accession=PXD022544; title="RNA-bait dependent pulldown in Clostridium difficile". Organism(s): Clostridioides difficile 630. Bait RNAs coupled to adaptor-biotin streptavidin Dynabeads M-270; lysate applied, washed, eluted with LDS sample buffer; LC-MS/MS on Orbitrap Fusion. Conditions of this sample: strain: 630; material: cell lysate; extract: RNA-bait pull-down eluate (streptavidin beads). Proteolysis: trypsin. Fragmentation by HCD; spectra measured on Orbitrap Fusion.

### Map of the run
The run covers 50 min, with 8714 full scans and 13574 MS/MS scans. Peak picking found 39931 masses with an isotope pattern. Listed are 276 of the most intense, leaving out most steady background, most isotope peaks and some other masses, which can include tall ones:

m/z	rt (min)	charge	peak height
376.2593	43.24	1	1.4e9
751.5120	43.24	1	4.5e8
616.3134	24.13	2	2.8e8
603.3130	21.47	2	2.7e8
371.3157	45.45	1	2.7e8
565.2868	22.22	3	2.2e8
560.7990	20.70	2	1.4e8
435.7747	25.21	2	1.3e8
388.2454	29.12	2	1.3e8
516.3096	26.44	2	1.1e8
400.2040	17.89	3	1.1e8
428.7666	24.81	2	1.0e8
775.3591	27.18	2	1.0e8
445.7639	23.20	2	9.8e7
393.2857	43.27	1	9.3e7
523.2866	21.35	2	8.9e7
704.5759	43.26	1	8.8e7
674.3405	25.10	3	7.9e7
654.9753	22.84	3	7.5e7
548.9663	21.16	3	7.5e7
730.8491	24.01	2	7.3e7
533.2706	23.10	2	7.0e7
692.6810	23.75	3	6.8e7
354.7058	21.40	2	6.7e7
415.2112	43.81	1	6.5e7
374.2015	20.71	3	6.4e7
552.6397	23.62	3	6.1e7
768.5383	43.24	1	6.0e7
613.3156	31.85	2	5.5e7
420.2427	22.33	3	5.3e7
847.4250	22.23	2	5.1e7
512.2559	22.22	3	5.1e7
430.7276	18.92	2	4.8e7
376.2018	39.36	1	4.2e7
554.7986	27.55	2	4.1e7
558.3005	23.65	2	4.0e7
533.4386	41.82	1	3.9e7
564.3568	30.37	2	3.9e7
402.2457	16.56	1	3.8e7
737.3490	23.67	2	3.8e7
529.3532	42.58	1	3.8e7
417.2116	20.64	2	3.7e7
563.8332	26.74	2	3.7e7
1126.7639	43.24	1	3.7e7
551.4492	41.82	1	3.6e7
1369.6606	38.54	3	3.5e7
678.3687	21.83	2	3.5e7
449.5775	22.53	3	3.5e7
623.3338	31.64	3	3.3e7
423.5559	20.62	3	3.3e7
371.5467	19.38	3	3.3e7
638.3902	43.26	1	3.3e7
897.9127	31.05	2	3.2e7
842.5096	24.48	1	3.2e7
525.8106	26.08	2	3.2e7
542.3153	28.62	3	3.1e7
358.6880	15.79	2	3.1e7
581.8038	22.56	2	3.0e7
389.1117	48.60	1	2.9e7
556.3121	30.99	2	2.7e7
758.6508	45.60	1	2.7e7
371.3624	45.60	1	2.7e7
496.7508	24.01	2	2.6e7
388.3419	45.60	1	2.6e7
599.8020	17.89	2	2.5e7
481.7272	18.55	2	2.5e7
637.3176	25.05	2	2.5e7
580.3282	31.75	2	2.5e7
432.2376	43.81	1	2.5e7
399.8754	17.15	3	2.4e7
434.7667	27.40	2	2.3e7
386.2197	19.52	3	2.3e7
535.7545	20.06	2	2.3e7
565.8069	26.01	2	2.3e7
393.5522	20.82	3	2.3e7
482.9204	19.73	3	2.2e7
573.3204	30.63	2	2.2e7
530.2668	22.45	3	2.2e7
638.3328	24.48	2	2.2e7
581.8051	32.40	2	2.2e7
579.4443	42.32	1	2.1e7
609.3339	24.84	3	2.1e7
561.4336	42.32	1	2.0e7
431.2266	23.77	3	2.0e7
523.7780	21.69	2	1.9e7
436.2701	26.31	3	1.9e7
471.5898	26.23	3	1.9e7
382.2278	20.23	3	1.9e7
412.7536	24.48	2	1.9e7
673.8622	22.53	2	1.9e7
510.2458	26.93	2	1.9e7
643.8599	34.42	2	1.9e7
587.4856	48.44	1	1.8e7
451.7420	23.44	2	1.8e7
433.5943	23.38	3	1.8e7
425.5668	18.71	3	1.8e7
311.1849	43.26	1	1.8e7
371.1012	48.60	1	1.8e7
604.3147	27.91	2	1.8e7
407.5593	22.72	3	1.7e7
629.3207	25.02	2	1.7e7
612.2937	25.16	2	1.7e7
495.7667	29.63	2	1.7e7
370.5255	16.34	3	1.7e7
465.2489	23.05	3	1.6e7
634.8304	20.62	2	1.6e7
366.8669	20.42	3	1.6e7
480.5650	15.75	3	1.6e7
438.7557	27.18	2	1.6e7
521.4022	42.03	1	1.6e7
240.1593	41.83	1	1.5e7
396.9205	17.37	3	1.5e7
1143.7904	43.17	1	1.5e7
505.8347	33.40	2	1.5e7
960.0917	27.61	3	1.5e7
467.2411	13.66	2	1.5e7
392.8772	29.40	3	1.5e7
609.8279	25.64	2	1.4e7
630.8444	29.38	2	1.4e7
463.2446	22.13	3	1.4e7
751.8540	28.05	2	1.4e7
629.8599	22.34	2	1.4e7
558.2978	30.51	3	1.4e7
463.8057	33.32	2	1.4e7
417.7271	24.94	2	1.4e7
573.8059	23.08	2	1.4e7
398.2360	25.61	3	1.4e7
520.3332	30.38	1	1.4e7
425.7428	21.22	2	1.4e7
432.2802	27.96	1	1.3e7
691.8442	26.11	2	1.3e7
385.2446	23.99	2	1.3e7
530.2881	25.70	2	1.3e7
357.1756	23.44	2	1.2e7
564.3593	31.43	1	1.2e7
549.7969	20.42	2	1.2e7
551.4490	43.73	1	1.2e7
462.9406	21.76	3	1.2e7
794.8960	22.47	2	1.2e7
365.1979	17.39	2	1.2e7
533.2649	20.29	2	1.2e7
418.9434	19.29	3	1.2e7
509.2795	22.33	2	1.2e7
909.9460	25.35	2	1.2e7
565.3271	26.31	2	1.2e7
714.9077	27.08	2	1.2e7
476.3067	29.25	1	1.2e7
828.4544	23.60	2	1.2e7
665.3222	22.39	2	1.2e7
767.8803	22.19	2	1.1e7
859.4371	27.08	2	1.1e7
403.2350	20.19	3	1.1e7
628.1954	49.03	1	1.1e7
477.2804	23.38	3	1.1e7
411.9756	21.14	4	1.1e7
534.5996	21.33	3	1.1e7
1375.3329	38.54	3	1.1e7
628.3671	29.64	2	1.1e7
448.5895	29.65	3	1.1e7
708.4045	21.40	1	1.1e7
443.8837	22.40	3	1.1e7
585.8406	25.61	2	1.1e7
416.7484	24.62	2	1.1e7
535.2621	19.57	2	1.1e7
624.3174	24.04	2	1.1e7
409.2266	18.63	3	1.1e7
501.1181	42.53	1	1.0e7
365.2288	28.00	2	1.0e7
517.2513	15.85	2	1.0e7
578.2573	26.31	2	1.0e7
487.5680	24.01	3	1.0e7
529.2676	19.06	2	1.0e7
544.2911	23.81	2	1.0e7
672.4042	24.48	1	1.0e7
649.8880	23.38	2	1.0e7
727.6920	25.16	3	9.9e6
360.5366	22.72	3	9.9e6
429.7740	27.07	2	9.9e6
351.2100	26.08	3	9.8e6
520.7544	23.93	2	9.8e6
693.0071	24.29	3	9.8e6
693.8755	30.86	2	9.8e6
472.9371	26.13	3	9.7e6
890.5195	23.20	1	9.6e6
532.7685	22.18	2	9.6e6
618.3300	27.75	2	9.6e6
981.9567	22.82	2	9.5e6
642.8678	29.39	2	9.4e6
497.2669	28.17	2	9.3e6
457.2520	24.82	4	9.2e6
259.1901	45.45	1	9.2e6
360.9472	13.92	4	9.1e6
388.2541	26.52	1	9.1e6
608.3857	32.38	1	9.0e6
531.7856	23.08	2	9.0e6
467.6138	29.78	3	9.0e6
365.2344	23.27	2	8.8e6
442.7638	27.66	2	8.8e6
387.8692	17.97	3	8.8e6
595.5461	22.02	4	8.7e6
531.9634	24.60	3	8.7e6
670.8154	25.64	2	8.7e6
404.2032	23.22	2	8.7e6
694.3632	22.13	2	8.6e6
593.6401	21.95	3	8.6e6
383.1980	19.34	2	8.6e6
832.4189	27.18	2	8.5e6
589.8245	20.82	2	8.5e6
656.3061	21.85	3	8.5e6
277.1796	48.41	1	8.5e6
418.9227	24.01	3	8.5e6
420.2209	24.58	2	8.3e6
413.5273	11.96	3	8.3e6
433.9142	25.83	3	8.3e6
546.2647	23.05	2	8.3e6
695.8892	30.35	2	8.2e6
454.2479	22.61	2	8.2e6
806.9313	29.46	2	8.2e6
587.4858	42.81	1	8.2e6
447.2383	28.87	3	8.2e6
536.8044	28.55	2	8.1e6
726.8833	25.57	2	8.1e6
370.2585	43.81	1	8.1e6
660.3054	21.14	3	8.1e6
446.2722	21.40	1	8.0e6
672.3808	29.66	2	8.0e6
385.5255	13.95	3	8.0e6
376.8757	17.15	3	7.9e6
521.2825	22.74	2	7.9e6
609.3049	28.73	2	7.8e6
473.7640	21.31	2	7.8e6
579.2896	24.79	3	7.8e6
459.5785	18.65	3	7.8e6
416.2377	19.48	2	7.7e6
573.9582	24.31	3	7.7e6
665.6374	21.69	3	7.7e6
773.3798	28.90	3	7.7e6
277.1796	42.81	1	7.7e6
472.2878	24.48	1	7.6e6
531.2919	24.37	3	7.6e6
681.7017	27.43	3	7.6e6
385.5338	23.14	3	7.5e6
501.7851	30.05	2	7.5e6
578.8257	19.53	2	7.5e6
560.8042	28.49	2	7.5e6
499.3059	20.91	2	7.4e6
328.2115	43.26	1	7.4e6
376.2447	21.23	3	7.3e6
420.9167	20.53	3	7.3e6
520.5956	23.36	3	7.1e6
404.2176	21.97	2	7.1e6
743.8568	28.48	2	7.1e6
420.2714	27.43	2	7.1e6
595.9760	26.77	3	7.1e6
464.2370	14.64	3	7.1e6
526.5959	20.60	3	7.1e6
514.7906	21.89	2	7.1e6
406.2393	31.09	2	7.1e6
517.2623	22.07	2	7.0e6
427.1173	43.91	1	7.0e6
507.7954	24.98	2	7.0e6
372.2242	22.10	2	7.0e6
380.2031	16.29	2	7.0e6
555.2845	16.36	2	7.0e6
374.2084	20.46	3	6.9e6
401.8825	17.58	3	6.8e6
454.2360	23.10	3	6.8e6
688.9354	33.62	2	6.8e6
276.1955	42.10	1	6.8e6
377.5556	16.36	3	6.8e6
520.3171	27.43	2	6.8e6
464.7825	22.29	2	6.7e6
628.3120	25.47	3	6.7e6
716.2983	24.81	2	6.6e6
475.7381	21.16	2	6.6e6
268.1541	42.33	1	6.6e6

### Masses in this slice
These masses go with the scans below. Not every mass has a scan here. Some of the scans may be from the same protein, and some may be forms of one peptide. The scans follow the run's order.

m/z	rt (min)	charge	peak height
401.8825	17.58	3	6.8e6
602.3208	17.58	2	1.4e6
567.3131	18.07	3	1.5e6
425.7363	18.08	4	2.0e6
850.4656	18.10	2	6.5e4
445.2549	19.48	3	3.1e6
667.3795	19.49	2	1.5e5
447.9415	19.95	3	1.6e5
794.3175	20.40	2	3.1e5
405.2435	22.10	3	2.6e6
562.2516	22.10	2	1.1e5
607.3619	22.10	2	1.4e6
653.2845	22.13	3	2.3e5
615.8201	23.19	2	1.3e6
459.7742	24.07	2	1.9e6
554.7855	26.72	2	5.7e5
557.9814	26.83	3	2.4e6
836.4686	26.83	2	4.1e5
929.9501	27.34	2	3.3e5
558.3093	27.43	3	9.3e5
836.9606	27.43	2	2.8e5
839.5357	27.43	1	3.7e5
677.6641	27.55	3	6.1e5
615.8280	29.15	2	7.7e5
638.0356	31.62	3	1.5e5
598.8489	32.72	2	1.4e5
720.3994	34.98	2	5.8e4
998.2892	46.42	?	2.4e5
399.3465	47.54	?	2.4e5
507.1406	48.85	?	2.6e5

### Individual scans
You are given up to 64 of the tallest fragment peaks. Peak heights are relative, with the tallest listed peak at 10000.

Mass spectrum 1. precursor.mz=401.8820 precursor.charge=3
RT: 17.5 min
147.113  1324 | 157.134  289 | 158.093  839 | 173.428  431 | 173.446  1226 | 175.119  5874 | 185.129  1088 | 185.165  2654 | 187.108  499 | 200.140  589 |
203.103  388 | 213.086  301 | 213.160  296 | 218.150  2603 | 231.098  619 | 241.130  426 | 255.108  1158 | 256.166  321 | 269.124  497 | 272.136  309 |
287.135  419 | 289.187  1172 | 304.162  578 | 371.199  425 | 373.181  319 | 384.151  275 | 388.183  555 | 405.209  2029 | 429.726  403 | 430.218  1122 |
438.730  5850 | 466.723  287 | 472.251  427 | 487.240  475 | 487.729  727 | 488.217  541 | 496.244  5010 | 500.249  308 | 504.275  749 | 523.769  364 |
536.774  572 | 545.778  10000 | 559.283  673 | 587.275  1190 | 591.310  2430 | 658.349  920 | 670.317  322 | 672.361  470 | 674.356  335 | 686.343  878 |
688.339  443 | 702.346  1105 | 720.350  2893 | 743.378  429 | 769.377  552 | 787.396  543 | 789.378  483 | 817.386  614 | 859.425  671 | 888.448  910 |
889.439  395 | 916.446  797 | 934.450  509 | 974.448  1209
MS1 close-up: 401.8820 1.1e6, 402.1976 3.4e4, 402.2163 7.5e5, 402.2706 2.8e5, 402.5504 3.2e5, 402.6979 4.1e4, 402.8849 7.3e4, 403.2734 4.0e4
First choice: IVDRESVTER
ID confidence: high
Other contenders: none
Protein: Transcriptional regulator, LacI family (ccpA, Q18AR8)
Peak annotations: 545.778: y9(2+), 175.119: y1, 438.730: y7(2+), 496.244: y8(2+), 720.350: y6, 185.165: a2, 591.310: y5, 405.209: y3, 974.448: y8-17, 430.218: y7-17(2+), 702.346: y6-18, 158.093: y1-17, 504.275: y4, 487.729: y8-17(2+), 859.425: y7-17, 231.098: internal TE, 304.162: y2, 536.774: y9-18(2+), 388.183: y3-17, 187.108: internal SV, 487.240: y8-18(2+), 472.251: internal RESV, 287.135: y2-17, 429.726: y7-18(2+), 203.103: internal TE-28, 373.181: internal RES, 272.136: internal DR, 500.249: internal VDRE, 213.086: internal TE-18, 213.160: b2

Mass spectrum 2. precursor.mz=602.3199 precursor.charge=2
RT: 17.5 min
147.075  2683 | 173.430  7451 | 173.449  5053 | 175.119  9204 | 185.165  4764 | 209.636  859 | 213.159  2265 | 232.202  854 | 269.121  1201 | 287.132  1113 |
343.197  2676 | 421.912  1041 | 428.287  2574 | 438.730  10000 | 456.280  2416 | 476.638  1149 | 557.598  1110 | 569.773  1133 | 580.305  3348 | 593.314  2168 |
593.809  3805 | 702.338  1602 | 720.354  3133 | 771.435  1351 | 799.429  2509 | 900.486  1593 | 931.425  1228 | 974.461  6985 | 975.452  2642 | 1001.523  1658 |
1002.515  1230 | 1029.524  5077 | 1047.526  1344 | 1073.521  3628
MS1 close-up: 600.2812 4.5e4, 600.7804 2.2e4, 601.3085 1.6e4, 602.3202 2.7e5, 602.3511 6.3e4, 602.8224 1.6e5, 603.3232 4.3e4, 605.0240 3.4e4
Same neutral mass as scan 1, in a different charge state and at about the same time. Shared peaks include scan 1's b2, y1, y6 and y7(2+).
First choice: IVDRESVTER
ID confidence: high
Other contenders: none
Protein: Transcriptional regulator, LacI family (ccpA, Q18AR8)
Peak annotations: 438.730: y7(2+), 175.119: y1, 974.461: y8-17, 1029.524: b9, 185.165: a2, 593.809: prec-17(2+), 1073.521: y9-17, 720.354: y6, 799.429: b7, 213.159: b2, 593.314: prec-18(2+), 1001.523: a9, 702.338: y6-18, 900.486: b8, 771.435: a7, 287.132: y2-17

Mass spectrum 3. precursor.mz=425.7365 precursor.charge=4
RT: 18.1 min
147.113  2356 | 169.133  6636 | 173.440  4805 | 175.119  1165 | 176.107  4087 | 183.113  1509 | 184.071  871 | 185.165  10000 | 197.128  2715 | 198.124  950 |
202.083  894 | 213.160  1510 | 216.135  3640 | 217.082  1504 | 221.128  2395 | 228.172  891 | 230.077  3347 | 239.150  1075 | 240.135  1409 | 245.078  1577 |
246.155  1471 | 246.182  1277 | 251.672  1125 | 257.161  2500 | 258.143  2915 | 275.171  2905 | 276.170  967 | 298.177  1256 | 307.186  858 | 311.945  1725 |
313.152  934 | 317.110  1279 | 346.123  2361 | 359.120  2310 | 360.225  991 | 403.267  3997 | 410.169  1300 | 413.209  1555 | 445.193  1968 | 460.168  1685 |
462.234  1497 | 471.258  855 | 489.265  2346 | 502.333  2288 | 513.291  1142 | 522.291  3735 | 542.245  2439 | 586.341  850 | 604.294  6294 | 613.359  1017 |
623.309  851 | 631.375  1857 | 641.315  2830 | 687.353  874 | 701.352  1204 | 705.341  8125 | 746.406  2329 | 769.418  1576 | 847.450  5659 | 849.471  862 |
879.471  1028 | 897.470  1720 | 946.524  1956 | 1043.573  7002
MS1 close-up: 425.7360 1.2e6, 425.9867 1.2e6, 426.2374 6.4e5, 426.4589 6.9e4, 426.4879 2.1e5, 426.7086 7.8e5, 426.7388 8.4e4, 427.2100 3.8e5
First choice: VINDSKPVTDEVKQK
ID confidence: high
Other contenders: none
Protein: Transcriptional regulator, LacI family (ccpA, Q18AR8)
Peak annotations: 185.165: a2, 1043.573: y9, 847.450: y7, 403.267: y3, 522.291: y9(2+), 258.143: y2-17, 275.171: y2, 641.315: internal PVTDEV, 257.161: y2-18, 542.245: internal PVTDE, 346.123: internal TDE, 147.113: y1, 746.406: y6, 502.333: y4, 445.193: internal VTDE, 946.524: y8, 631.375: y5, 213.160: b2, 317.110: internal NDS, 298.177: internal PVT, 513.291: y9-18(2+), 251.672: y4(2+), 613.359: y5-18, 307.186: y5-18(2+), 586.341: y10(2+)

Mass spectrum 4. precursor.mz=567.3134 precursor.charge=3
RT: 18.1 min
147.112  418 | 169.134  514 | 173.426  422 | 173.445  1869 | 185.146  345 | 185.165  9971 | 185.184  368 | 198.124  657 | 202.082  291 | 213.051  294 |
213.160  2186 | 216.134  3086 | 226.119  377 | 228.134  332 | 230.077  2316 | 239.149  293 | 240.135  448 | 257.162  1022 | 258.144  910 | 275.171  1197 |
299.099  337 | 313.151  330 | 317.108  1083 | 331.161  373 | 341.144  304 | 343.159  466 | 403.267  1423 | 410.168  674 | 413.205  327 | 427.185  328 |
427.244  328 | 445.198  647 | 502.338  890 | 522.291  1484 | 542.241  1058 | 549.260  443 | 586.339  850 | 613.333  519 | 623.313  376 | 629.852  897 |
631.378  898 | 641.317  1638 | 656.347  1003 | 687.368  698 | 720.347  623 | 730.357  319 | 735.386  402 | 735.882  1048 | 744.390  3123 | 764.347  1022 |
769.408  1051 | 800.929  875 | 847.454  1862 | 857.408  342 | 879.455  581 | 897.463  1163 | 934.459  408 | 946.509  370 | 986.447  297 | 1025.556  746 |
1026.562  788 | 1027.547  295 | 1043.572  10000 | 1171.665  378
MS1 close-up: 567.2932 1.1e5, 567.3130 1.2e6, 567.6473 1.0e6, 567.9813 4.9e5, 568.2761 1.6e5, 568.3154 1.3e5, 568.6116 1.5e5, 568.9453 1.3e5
Same neutral mass as scan 3, in a different charge state and at about the same time. Shared peaks include scan 3's y2, y3, y4, y5, y7, y9, y9(2+) and y10(2+).
First choice: VINDSKPVTDEVKQK
ID confidence: high
Other contenders: none
Protein: Transcriptional regulator, LacI family (ccpA, Q18AR8)
Peak annotations: 1043.572: y9, 185.165: a2, 744.390: y13(2+), 216.134: internal SK, 230.077: internal ND, 213.160: b2, 847.454: y7, 641.317: internal PVTDEV, 522.291: y9(2+), 403.267: y3, 275.171: y2, 317.108: internal NDS, 735.882: y13-17(2+), 257.162: y2-18, 258.144: y2-17, 631.378: y5, 629.852: y11(2+), 502.338: y4, 800.929: y14(2+), 586.339: y10(2+), 1026.562: y9-18 13C, 1025.556: y9-18, 687.368: y12(2+), 198.124: internal SK-18, 343.159: internal IND, 147.112: y1, 735.386: y13-18(2+), 1171.665: y10, 331.161: internal DSK, 299.099: internal NDS-18, 228.134: internal IN, 313.151: internal DSK-18, 427.244: b8(2+), 413.205: internal PVTD, 202.082: internal ND-28

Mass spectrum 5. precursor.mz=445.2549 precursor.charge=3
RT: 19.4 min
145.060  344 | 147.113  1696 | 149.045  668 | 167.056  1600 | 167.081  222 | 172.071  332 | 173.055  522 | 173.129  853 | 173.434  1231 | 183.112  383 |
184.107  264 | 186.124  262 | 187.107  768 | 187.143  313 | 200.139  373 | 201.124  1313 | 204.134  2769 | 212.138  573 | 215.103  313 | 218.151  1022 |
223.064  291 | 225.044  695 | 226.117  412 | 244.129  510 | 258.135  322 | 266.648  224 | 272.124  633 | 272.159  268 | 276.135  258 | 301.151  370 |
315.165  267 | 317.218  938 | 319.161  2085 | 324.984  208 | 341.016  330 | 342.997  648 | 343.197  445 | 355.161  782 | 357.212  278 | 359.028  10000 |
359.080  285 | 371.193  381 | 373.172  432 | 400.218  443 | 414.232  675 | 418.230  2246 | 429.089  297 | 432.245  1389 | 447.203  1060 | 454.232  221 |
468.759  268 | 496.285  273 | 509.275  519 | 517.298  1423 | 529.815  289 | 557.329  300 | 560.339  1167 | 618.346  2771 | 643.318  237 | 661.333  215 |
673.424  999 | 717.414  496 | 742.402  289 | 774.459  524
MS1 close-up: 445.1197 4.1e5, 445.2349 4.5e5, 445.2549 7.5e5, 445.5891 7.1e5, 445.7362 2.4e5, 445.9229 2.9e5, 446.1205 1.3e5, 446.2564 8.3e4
First choice: M(ox)KGNITIKDVAK
ID confidence: high
Other contenders: none
Protein: Transcriptional regulator, LacI family (ccpA, Q18AR8)
Peak annotations: 147.113: y1, 432.245: y4, 201.124: y2-17, 560.339: y5, 447.203: b4, 218.151: y2, 673.424: y6, 317.218: y3, 414.232: y4-18, 212.138: b2-64, 774.459: y7, 509.275: b9(2+), 343.197: internal KDV, 200.139: y2-18, 215.103: b4-18(2+), 529.815: y10(2+), 357.212: internal IKD, 496.285: b5-64, 272.159: y5-17(2+), 276.135: b2, 643.318: b6-18, 167.081: b3(2+), 661.333: b6

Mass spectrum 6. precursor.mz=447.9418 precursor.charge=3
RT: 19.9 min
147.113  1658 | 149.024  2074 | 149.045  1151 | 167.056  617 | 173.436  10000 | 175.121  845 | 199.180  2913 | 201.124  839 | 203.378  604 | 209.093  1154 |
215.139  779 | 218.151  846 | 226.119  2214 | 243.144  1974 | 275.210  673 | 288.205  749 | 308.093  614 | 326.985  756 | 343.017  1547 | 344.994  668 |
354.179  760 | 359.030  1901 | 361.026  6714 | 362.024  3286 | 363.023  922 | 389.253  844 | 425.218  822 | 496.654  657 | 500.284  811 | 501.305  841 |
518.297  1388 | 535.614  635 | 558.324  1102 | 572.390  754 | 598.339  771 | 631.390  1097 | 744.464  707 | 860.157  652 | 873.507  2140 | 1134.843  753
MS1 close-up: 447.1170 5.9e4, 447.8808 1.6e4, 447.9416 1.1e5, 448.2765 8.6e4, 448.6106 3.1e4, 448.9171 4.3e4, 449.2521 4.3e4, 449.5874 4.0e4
First choice: LINKELIENKK
ID confidence: high
Other contenders: none
Protein: Transcriptional regulator, LacI family (ccpA, Q18AR8)
Peak annotations: 199.180: a2, 873.507: y7, 147.113: y1, 518.297: y4, 558.324: y9(2+), 631.390: y5, 389.253: y3, 501.305: y8(2+), 500.284: y4-18, 744.464: y6, 275.210: y2

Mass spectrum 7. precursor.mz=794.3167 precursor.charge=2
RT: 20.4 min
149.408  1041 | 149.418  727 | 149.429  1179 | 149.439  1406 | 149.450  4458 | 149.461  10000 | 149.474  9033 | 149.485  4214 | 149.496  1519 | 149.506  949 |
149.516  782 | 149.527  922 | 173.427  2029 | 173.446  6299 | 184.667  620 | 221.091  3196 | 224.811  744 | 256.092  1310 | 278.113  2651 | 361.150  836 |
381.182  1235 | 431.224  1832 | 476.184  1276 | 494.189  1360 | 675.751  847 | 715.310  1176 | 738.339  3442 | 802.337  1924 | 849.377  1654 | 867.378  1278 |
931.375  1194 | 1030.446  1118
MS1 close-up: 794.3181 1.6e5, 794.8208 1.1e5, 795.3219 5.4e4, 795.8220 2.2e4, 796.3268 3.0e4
First choice: YGGTDYESGYNSM(ox)K
ID confidence: high
Other contenders: none
Protein: Transcriptional regulator, LacI family (ccpA, Q18AR8)
Peak annotations: 738.339: y7-64, 221.091: b2, 278.113: b3, 802.337: y7, 431.224: y4-64, 494.189: b5, 867.378: y8-64, 476.184: b5-18, 381.182: y3, 931.375: y8, 715.310: y6, 1030.446: y9-64, 675.751: y12-17(2+), 361.150: b4-18

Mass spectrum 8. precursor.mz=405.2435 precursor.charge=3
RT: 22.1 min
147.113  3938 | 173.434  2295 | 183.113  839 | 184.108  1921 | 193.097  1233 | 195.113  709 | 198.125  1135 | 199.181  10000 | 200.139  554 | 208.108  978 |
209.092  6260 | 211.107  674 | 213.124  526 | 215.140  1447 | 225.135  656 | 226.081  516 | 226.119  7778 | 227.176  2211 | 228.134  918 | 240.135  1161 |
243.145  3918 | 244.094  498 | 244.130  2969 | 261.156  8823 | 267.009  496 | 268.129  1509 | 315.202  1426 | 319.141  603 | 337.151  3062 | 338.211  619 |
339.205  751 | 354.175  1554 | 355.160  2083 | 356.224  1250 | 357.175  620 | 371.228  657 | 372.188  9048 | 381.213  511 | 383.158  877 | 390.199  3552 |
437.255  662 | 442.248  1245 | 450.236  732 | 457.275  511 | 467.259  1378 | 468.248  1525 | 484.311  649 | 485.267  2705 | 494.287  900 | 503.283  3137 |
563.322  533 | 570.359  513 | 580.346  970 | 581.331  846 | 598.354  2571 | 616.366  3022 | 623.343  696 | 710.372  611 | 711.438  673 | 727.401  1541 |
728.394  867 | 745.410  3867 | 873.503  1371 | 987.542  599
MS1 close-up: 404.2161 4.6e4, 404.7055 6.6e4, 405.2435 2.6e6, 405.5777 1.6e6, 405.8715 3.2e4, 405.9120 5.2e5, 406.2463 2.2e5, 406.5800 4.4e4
Against scan 6, the neutral mass is about 128.09 Da lighter. Shared peaks include scan 6's y1. Moved by the same mass: that scan's y3 to 261.156 (y2 here), y4 to 390.199 (y3 here), y5 to 503.283 (y4 here), y6 to 616.366 (y5 here), y7 to 745.410 (y6 here).
First choice: LINKELIENK
ID confidence: high
Other contenders: none
Protein: Transcriptional regulator, LacI family (ccpA, Q18AR8)
Peak annotations: 199.181: a2, 372.188: y3-18, 261.156: y2, 147.113: y1, 243.145: y2-18, 745.410: y6, 390.199: y3, 503.283: y4, 616.366: y5, 244.130: y2-17, 485.267: y4-18, 598.354: b5, 227.176: b2, 727.401: y6-18, 873.503: y7, 356.224: b6(2+), 580.346: b5-18, 228.134: internal IN, 581.331: b5-17, 711.438: b6, 437.255: y7(2+), 371.228: internal KEL, 484.311: internal KELI, 357.175: internal IEN, 987.542: y8, 200.139: internal IN-28, 226.081: internal EN-18, 570.359: a5, 244.094: internal EN

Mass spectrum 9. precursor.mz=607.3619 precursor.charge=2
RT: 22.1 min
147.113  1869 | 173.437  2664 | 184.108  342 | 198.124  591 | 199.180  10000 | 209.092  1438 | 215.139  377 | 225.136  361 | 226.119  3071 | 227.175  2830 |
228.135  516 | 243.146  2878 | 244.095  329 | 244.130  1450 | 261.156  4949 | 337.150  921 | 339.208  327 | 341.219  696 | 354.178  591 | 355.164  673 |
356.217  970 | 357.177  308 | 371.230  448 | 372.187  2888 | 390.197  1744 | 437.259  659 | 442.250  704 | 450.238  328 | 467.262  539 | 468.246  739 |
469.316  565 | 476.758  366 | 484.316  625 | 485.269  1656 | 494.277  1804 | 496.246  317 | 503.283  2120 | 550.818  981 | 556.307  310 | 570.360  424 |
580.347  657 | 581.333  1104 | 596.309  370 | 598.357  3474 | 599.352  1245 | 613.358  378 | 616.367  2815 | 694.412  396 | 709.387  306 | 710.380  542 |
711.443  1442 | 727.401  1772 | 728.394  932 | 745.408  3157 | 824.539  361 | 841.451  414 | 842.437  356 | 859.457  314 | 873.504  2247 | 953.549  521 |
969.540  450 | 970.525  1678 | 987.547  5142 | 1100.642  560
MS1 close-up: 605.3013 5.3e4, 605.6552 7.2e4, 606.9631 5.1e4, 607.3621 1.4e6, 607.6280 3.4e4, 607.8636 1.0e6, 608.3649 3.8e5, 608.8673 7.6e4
The same neutral mass as scan 8, at another charge and at about the same time. Recurring here: scan 8's y2, y3, y4, y5, y6, y7, y7(2+) and y8.
First choice: LINKELIENK
ID confidence: high
Other contenders: none
Protein: Transcriptional regulator, LacI family (ccpA, Q18AR8)
Peak annotations: 199.180: a2, 987.547: y8, 261.156: y2, 598.357: b5, 745.408: y6, 372.187: y3-18, 243.146: y2-18, 227.175: b2, 616.367: y5, 873.504: y7, 503.283: y4, 147.113: y1, 494.277: y8(2+), 727.401: y6-18, 390.197: y3, 970.525: y8-17, 485.269: y4-18, 244.130: y2-17, 711.443: b6, 581.333: b5-17, 550.818: y9(2+), 356.217: internal ELI, 341.219: b3, 437.259: y7(2+), 580.347: b5-18, 484.316: internal KELI, 469.316: b4, 1100.642: y9, 228.135: internal IN, 969.540: y8-18, 371.230: internal KEL, 570.360: a5, 694.412: b6-17, 244.095: internal EN, 357.177: internal IEN

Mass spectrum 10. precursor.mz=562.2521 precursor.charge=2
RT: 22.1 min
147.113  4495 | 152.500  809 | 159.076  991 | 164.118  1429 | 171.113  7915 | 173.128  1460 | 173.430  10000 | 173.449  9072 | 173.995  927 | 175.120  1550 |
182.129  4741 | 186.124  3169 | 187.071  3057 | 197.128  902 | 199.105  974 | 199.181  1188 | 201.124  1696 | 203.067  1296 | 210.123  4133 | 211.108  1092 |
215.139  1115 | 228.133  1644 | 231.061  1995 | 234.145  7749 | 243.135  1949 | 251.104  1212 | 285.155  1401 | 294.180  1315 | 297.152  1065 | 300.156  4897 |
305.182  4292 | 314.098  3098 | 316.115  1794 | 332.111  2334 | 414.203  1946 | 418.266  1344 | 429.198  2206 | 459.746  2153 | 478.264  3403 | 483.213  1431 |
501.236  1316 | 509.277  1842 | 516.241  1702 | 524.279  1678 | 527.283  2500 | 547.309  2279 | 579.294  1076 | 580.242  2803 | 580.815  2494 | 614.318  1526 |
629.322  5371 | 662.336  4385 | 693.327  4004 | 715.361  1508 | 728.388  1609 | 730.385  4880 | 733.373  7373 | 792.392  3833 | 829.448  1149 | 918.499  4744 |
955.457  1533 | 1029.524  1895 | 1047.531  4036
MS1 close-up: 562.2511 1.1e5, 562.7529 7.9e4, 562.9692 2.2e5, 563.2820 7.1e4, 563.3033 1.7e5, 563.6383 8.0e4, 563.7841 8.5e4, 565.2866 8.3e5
First choice: DDTVLEM(ox)ER
ID confidence: fairly high
Other contenders: none
Protein: Transcriptional regulator, LacI family (ccpA, Q18AR8)
Peak annotations: 693.327: y5, 792.392: y6, 314.098: b3-18, 580.242: y4, 332.111: b3, 231.061: b2, 516.241: y4-64, 175.120: y1, 203.067: a2, 829.448: y7-64

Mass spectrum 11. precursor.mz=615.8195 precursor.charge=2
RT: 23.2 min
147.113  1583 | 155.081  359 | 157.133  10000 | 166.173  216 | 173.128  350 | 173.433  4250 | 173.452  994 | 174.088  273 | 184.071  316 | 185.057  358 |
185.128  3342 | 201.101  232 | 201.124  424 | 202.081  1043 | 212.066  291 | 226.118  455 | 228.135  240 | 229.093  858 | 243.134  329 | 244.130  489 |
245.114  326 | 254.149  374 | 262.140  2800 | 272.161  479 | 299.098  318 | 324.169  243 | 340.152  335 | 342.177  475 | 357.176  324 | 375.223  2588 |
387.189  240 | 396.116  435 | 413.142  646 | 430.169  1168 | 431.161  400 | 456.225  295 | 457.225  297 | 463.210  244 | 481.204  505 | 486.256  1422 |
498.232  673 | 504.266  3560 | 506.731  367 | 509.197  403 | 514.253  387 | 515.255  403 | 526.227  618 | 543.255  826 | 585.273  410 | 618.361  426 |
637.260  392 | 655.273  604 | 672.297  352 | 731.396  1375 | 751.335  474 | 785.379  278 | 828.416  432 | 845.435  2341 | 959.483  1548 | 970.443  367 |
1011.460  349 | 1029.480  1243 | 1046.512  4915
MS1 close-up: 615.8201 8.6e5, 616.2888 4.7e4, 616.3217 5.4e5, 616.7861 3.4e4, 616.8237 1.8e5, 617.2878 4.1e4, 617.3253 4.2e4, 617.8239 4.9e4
First choice: ALSNNNIELDK
ID confidence: high
Other contenders: none
Protein: Transcriptional regulator, LacI family (ccpA, Q18AR8)
Peak annotations: 157.133: a2, 1046.512: y9, 504.266: y4, 185.128: b2, 262.140: y2, 375.223: y3, 845.435: y7, 147.113: y1, 959.483: y8, 486.256: y4-18, 731.396: y6, 1029.480: y9-17, 430.169: internal SNNN, 202.081: internal SN, 229.093: internal NN, 244.130: y2-18, 272.161: b3, 342.177: internal NNI, 828.416: y7-17, 201.124: internal LS, 254.149: b3-18, 173.128: internal LS-28, 243.134: internal IE, 245.114: y2-17, 357.176: internal NIE, 184.071: internal SN-18, 174.088: internal SN-28, 228.135: internal NI

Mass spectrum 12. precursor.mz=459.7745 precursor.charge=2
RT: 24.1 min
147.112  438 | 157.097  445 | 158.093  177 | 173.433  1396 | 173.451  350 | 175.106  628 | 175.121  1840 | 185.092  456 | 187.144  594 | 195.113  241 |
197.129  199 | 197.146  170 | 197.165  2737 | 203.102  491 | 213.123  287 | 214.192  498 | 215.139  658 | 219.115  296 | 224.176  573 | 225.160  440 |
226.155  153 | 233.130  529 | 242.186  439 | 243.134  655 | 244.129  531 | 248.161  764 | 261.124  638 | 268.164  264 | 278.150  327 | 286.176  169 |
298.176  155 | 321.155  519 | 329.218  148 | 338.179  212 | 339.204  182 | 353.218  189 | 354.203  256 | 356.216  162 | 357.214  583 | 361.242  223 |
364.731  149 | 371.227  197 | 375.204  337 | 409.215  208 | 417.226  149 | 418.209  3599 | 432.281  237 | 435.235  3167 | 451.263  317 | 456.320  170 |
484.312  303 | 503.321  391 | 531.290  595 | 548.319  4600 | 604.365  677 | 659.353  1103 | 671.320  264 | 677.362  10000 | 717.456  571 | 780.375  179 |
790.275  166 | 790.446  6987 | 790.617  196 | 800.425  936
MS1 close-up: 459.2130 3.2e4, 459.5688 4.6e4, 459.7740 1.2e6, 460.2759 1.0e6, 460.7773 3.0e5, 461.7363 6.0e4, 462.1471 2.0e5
First choice: KIELPYR
ID confidence: high
Other contenders: none
Protein: Transcriptional regulator, LacI family (ccpA, Q18AR8)
Peak annotations: 677.362: y5, 790.446: y6, 548.319: y4, 418.209: y3-17, 435.235: y3, 175.121: y1, 659.353: y5-18, 215.139: internal IE-28, 243.134: internal IE, 261.124: internal PY, 531.290: y4-17, 224.176: b2-18, 233.130: internal PY-28, 321.155: y2-17, 214.192: a2, 225.160: b2-17, 242.186: b2, 451.263: prec-17(2+), 484.312: b4, 354.203: b3-17, 338.179: y2, 371.227: b3, 353.218: b3-18, 158.093: y1-17, 456.320: a4, 356.216: internal IEL, 417.226: y3-18

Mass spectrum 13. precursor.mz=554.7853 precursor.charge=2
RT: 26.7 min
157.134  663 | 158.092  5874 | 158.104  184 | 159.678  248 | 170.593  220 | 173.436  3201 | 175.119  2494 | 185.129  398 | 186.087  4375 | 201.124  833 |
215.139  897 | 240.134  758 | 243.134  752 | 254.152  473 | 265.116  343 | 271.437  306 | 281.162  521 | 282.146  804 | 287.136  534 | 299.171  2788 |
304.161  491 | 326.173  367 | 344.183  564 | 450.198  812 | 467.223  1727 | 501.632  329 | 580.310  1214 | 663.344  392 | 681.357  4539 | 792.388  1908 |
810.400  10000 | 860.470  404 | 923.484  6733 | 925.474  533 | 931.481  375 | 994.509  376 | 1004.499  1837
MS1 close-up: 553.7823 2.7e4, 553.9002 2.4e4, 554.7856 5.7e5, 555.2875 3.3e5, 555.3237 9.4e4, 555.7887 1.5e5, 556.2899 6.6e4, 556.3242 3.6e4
First choice: NAIETLYER
ID confidence: high
Other contenders: none
Protein: Trans-homoaconitate synthase (aksA, Q18A29)
Peak annotations: 810.400: y6, 923.484: y7, 158.092: a2, 681.357: y5, 186.087: b2, 299.171: b3, 175.119: y1, 792.388: y6-18, 467.223: y3, 580.310: y4, 215.139: internal TL, 450.198: y3-17, 282.146: b3-17, 243.134: internal IE, 157.134: internal AI-28, 344.183: internal IET, 287.136: y2-17, 281.162: b3-18, 304.161: y2, 185.129: internal AI, 663.344: y5-18, 326.173: internal IET-18

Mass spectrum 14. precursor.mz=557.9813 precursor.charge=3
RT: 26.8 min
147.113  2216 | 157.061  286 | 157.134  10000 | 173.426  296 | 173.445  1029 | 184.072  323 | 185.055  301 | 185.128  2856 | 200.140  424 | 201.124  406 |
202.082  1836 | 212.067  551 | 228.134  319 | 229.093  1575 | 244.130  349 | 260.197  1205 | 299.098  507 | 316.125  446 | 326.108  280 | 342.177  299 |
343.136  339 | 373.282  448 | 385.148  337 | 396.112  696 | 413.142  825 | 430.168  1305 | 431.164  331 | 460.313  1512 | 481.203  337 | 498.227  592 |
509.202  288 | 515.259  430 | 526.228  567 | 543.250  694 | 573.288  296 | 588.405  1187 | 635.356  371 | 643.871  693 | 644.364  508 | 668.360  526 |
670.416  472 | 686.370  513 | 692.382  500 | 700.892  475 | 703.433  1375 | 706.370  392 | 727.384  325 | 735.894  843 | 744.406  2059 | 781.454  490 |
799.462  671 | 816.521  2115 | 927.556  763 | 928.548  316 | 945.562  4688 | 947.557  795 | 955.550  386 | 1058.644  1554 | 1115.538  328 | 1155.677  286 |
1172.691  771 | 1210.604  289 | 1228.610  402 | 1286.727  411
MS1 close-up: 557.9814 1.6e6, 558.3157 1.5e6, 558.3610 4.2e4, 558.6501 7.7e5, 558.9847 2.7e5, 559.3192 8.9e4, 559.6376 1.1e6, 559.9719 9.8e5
Compared with scan 11, this peptide measures about 441.30 Da heavier. The peaks in common include scan 11's b2 and y1. Shifted by that mass: that scan's y2 to 703.433 (y6 here), y3 to 816.521 (y7 here), y4 to 945.562 (y8 here), y6 to 1172.691 (y10 here), y7 to 1286.727 (y11 here).
First choice: ALSNNNIELDKSLIK
ID confidence: high
Other contenders: none
Protein: Transcriptional regulator, LacI family (ccpA, Q18AR8)
Peak annotations: 157.134: a2, 945.562: y8, 185.128: b2, 147.113: y1, 816.521: y7, 744.406: y13(2+), 202.082: internal SN, 229.093: internal NN, 1058.644: y9, 460.313: y4, 703.433: y6, 430.168: internal SNNN, 260.197: y2, 588.405: y5, 735.894: y13-17(2+), 1172.691: y10, 927.556: y8-18, 643.871: y11(2+), 692.382: y12-17(2+), 700.892: y12(2+), 373.282: y3, 316.125: internal SNN, 200.140: internal NI-28, 1286.727: y11, 201.124: internal LS, 635.356: y11-17(2+), 244.130: internal DK, 343.136: internal NNN, 184.072: internal SN-18, 228.134: internal NI, 342.177: internal NNI

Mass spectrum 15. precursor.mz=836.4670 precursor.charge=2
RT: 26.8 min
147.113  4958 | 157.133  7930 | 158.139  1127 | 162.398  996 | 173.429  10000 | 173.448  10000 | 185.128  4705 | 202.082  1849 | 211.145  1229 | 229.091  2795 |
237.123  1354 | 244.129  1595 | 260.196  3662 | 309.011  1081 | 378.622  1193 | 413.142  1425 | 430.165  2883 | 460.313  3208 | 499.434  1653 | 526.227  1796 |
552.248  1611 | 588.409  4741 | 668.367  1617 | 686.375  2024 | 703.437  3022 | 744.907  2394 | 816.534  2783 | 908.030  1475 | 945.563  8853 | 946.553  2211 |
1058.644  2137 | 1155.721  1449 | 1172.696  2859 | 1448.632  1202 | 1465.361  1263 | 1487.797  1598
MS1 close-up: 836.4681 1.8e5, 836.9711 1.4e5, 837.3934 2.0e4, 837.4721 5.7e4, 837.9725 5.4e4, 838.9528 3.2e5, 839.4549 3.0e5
The same neutral mass as scan 14, at another charge and at about the same time. Recurring here: that scan's y1, y2, y4, y5, y6, y8, y9 and y10.
First choice: ALSNNNIELDKSLIK
ID confidence: high
Other contenders: none
Protein: Transcriptional regulator, LacI family (ccpA, Q18AR8)
Peak annotations: 945.563: y8, 157.133: a2, 147.113: y1, 588.409: y5, 185.128: b2, 260.196: y2, 460.313: y4, 703.437: y6, 430.165: internal SNNN, 1172.696: y10, 229.091: internal NN, 1058.644: y9, 202.082: internal SN, 1487.797: y13, 244.129: internal DK, 158.139: a2 13C

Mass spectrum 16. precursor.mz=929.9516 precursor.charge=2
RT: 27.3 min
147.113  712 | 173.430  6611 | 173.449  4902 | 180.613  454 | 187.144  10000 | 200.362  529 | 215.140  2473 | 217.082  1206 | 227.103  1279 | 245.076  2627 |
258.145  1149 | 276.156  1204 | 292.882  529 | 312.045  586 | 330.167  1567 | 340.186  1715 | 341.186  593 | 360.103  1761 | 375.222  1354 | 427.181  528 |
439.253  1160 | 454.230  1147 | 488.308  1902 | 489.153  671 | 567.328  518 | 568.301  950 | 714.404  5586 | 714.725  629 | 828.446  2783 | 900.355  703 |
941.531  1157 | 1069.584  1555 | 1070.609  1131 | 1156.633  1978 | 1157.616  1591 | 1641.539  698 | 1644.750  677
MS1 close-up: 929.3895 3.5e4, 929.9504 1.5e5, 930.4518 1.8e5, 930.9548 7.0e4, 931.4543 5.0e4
First choice: TIDEDESGALNPELVEK
ID confidence: high
Other contenders: none
Protein: Low specificity L-threonine aldolase (ltaE, Q182T0)
Peak annotations: 187.144: a2, 714.404: y6, 828.446: y7, 245.076: internal DE, 215.140: b2, 488.308: y4, 360.103: internal DED, 340.186: internal PEL, 330.167: b3, 1069.584: y10, 375.222: y3, 227.103: internal PE, 217.082: internal ES, 276.156: y2, 439.253: internal PELV, 941.531: y8, 258.145: y2-18, 454.230: internal LNPE, 568.301: internal PELVE, 147.113: y1, 900.355: b9-18, 1644.750: y15

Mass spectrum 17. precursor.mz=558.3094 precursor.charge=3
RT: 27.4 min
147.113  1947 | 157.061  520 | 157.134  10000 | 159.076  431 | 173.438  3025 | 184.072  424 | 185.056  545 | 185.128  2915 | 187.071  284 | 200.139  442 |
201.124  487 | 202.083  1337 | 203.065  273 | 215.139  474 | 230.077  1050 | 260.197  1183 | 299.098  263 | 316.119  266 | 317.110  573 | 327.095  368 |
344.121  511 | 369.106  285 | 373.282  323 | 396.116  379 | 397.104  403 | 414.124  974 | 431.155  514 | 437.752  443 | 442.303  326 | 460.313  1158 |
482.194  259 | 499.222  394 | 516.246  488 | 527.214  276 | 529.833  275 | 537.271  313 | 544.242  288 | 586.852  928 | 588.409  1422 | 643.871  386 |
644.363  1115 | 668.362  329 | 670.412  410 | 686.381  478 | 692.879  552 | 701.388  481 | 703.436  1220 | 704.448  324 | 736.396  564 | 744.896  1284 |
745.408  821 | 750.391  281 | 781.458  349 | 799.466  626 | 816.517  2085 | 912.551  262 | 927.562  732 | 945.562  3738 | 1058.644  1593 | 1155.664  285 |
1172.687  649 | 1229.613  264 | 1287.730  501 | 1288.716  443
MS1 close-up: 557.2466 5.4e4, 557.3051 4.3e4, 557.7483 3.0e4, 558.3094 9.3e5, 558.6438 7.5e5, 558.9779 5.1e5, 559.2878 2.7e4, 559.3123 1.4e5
Relative to scan 14, this peptide measures about 0.98 Da heavier. Recurring here: scan 14's y3, y4, y5, y6, y7, y8, y9 and y10. Moved by the same mass, divided by the ion's charge: scan 14's y11 to 1287.730, y11(2+) to 644.363, y12(2+) to 701.388, y13(2+) to 744.896.
First choice: ALSNN(deam)NIELDKSLIK
ID confidence: medium
Other contenders: ALSN(deam)NNIELDKSLIK [very low]
Protein: Transcriptional regulator, LacI family (ccpA, Q18AR8)
Peak annotations (best match): 157.134: a2, 945.562: y8, 185.128: b2, 816.517: y7, 147.113: y1, 1058.644: y9, 588.409: y5, 202.083: internal SN, 744.896: y13(2+), 703.436: y6, 260.197: y2, 460.313: y4, 644.363: y11(2+), 230.077: internal NN(deam), 586.852: y10(2+), 927.562: y8-18, 1172.687: y10, 317.110: internal SNN(deam), 431.155: internal SNN(deam)N, 344.121: internal NN(deam)N, 1287.730: y11, 201.124: internal LS, 701.388: y12(2+), 184.072: internal SN-18, 442.303: y4-18, 373.282: y3, 1155.664: y10-17, 529.833: y9(2+), 299.098: internal SNN(deam)-18

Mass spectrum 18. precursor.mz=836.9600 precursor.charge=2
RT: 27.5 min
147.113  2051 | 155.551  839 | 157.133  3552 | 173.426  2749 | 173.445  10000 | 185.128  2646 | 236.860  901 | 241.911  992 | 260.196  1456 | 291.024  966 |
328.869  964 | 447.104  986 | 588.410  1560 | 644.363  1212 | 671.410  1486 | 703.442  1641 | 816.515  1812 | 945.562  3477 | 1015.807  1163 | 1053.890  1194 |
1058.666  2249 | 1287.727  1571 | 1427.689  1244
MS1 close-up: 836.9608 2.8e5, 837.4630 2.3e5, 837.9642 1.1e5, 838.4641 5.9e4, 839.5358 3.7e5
First choice: ALSNN(deam)NIELDKSLIK
ID confidence: low
Other contenders: ALSNNN(deam)IELDKSLIK [very low]; ALSN(deam)NNIELDKSLIK [very low]
Protein: Transcriptional regulator, LacI family (ccpA, Q18AR8)
Peak annotations (best match): 157.133: a2, 945.562: y8, 185.128: b2, 1058.666: y9, 147.113: y1, 816.515: y7, 703.442: y6, 1287.727: y11, 588.410: y5, 260.196: y2, 644.363: y11(2+)

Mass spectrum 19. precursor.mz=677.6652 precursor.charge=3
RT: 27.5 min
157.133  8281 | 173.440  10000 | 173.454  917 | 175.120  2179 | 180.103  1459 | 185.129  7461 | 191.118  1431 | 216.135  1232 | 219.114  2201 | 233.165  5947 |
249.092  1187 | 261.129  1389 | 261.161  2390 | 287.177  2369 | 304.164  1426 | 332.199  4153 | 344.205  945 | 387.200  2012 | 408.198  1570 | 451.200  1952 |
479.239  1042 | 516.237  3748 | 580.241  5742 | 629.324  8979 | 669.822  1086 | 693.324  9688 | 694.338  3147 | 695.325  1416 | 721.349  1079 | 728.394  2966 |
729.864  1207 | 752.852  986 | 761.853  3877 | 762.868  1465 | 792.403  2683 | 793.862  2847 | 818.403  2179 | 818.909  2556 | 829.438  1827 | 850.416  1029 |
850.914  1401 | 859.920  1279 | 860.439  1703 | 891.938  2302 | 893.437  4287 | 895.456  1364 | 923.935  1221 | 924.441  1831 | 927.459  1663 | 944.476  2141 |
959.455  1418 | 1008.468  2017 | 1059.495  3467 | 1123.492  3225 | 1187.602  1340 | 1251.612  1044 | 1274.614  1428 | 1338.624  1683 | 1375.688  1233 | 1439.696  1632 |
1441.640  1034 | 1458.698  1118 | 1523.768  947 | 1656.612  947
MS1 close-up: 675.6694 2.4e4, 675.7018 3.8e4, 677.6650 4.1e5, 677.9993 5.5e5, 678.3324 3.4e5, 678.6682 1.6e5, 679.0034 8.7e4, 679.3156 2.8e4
Relative to scan 10, this peptide measures about 907.48 Da heavier. The peaks in common include that scan's y1, y4, y5 and y6.
First choice: IAFIM(ox)TSKDDTVLEM(ox)ER
ID confidence: high
Other contenders: none
Protein: Transcriptional regulator, LacI family (ccpA, Q18AR8)
Peak annotations: 693.324: y5, 629.324: y5-64, 157.133: a2, 185.129: b2, 580.241: y4, 893.437: y7, 332.199: b3, 1059.495: y9-64, 1123.492: y9, 728.394: y6-64, 793.862: y13(2+), 792.403: y6, 891.938: y15-64(2+), 175.120: y1, 944.476: y8-64, 1008.468: y8, 387.200: y3-64, 451.200: y3, 924.441: y15(2+) 13C, 1338.624: y11, 927.459: y16-64(2+), 1439.696: y12, 408.198: internal FIM(ox), 304.164: y2, 959.455: y16(2+), 1187.602: y10-64, 923.935: y15(2+), 1251.612: y10

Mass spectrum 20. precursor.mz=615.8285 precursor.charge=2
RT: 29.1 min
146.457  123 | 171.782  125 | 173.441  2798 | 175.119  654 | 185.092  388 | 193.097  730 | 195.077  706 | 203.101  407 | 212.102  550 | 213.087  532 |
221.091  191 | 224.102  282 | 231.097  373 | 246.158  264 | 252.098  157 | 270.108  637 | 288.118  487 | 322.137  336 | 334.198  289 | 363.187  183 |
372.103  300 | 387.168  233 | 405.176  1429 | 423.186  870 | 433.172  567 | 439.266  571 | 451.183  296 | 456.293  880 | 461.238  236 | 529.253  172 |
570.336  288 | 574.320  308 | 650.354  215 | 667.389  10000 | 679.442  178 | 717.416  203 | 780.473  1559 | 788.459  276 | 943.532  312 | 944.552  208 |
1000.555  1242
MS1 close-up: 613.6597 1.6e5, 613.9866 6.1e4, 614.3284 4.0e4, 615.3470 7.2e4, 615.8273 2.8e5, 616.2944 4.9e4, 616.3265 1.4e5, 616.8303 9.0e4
First choice: ETGYIPNPLAR
ID confidence: high
Other contenders: none
Protein: Transcriptional regulator, LacI family (ccpA, Q18AR8)
Peak annotations: 667.389: y6, 780.473: y7, 1000.555: y9, 456.293: y4, 423.186: a4, 193.097: internal GY-28, 175.119: y1, 270.108: b3-18, 439.266: y4-17, 433.172: b4-18, 212.102: internal PN, 213.087: b2-18, 288.118: b3, 203.101: a2, 231.097: b2, 322.137: internal TGY, 943.532: y8, 451.183: b4, 334.198: y6(2+), 570.336: y5, 246.158: y2, 221.091: internal GY

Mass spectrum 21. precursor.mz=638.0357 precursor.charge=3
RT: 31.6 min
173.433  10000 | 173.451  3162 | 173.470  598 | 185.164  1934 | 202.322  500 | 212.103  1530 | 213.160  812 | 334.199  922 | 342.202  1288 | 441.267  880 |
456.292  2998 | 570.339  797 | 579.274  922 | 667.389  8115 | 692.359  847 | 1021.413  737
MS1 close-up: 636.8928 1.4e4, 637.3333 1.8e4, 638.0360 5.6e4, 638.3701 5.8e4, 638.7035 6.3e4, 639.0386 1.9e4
Compared with scan 20, this peptide measures about 681.44 Da heavier. Recurring here: that scan's y4, y5, y6 and y6(2+).
First choice: VLEVIKETGYIPNPLAR
ID confidence: fairly high
Other contenders: none
Protein: Transcriptional regulator, LacI family (ccpA, Q18AR8)
Peak annotations: 667.389: y6, 456.292: y4, 185.164: a2, 212.103: internal PN, 342.202: b3, 334.199: y6(2+), 441.267: b4, 213.160: b2, 570.339: y5

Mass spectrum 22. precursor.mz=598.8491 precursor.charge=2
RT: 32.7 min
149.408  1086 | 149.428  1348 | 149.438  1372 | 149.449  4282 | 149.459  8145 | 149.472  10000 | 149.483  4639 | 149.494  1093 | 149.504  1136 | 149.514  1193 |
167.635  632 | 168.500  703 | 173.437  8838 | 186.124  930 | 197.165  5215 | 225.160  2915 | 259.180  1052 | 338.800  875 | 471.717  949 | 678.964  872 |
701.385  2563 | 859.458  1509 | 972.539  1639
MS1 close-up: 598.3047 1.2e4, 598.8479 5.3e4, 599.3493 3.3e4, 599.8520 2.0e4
First choice: no reliable match

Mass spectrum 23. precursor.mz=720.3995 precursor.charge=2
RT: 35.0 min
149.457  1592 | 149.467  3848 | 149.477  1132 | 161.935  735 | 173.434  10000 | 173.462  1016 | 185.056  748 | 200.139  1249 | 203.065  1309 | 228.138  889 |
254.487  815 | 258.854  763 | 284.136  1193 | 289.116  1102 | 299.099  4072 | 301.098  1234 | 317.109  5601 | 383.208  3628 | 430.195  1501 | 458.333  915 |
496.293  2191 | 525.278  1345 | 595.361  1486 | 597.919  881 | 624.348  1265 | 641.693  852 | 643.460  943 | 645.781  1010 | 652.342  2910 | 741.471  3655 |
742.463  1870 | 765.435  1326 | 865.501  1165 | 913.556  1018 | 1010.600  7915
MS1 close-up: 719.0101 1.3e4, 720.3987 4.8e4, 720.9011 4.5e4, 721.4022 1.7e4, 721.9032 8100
First choice: DSNLPTAPWVLVK
ID confidence: high
Other contenders: none
Protein: D-alanine--D-alanine ligase (ddl, Q18BS9)
Peak annotations: 1010.600: y9, 317.109: b3, 299.099: b3-18, 741.471: y6, 383.208: internal PWV, 652.342: internal PTAPWV, 496.293: internal PWVL, 430.195: b4, 595.361: internal PWVLV, 203.065: b2, 289.116: a3, 913.556: y8, 458.333: y4, 185.056: b2-18

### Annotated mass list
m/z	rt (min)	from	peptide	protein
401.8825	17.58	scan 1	IVDRESVTER	ccpA
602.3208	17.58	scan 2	IVDRESVTER	ccpA
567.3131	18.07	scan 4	VINDSKPVTDEVKQK	ccpA
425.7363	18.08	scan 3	VINDSKPVTDEVKQK	ccpA
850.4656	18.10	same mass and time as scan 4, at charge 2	VINDSKPVTDEVKQK	ccpA
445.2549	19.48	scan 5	M(ox)KGNITIKDVAK	ccpA
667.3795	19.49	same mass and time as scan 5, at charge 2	M(ox)KGNITIKDVAK	ccpA
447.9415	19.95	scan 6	LINKELIENKK	ccpA
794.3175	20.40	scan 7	YGGTDYESGYNSM(ox)K	ccpA
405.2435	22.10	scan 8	LINKELIENK	ccpA
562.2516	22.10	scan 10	DDTVLEM(ox)ER	ccpA
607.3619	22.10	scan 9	LINKELIENK	ccpA
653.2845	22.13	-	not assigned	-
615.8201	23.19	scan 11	ALSNNNIELDK	ccpA
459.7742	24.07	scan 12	KIELPYR	ccpA
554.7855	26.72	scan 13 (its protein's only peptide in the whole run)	NAIETLYER	aksA (rests on one peptide)
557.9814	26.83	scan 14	ALSNNNIELDKSLIK	ccpA
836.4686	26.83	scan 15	ALSNNNIELDKSLIK	ccpA
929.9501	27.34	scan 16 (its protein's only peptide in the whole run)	TIDEDESGALNPELVEK	ltaE (rests on one peptide)
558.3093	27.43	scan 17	ALSNN(deam)NIELDKSLIK (site uncertain)	ccpA
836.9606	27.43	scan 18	ALSNN(deam)NIELDKSLIK (uncertain)	ccpA
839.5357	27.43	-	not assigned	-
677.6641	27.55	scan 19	IAFIM(ox)TSKDDTVLEM(ox)ER	ccpA
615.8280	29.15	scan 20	ETGYIPNPLAR	ccpA
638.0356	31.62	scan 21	VLEVIKETGYIPNPLAR	ccpA
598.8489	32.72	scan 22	not assigned	-
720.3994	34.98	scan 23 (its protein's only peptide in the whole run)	DSNLPTAPWVLVK	ddl (rests on one peptide)
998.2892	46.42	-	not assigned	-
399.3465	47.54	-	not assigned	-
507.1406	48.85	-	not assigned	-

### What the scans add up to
- Scans 1, 2, 3, 4, 5, 6, 7, 8, 9, 10, 11, 12, 14, 15, 17, 18, 19, 20 and 21: 13 peptides of Transcriptional regulator, LacI family (ccpA, Q18AR8). These scans cover residues 1-12, 24-55, 182-198, 205-233 and 310-336 of its 338 residues.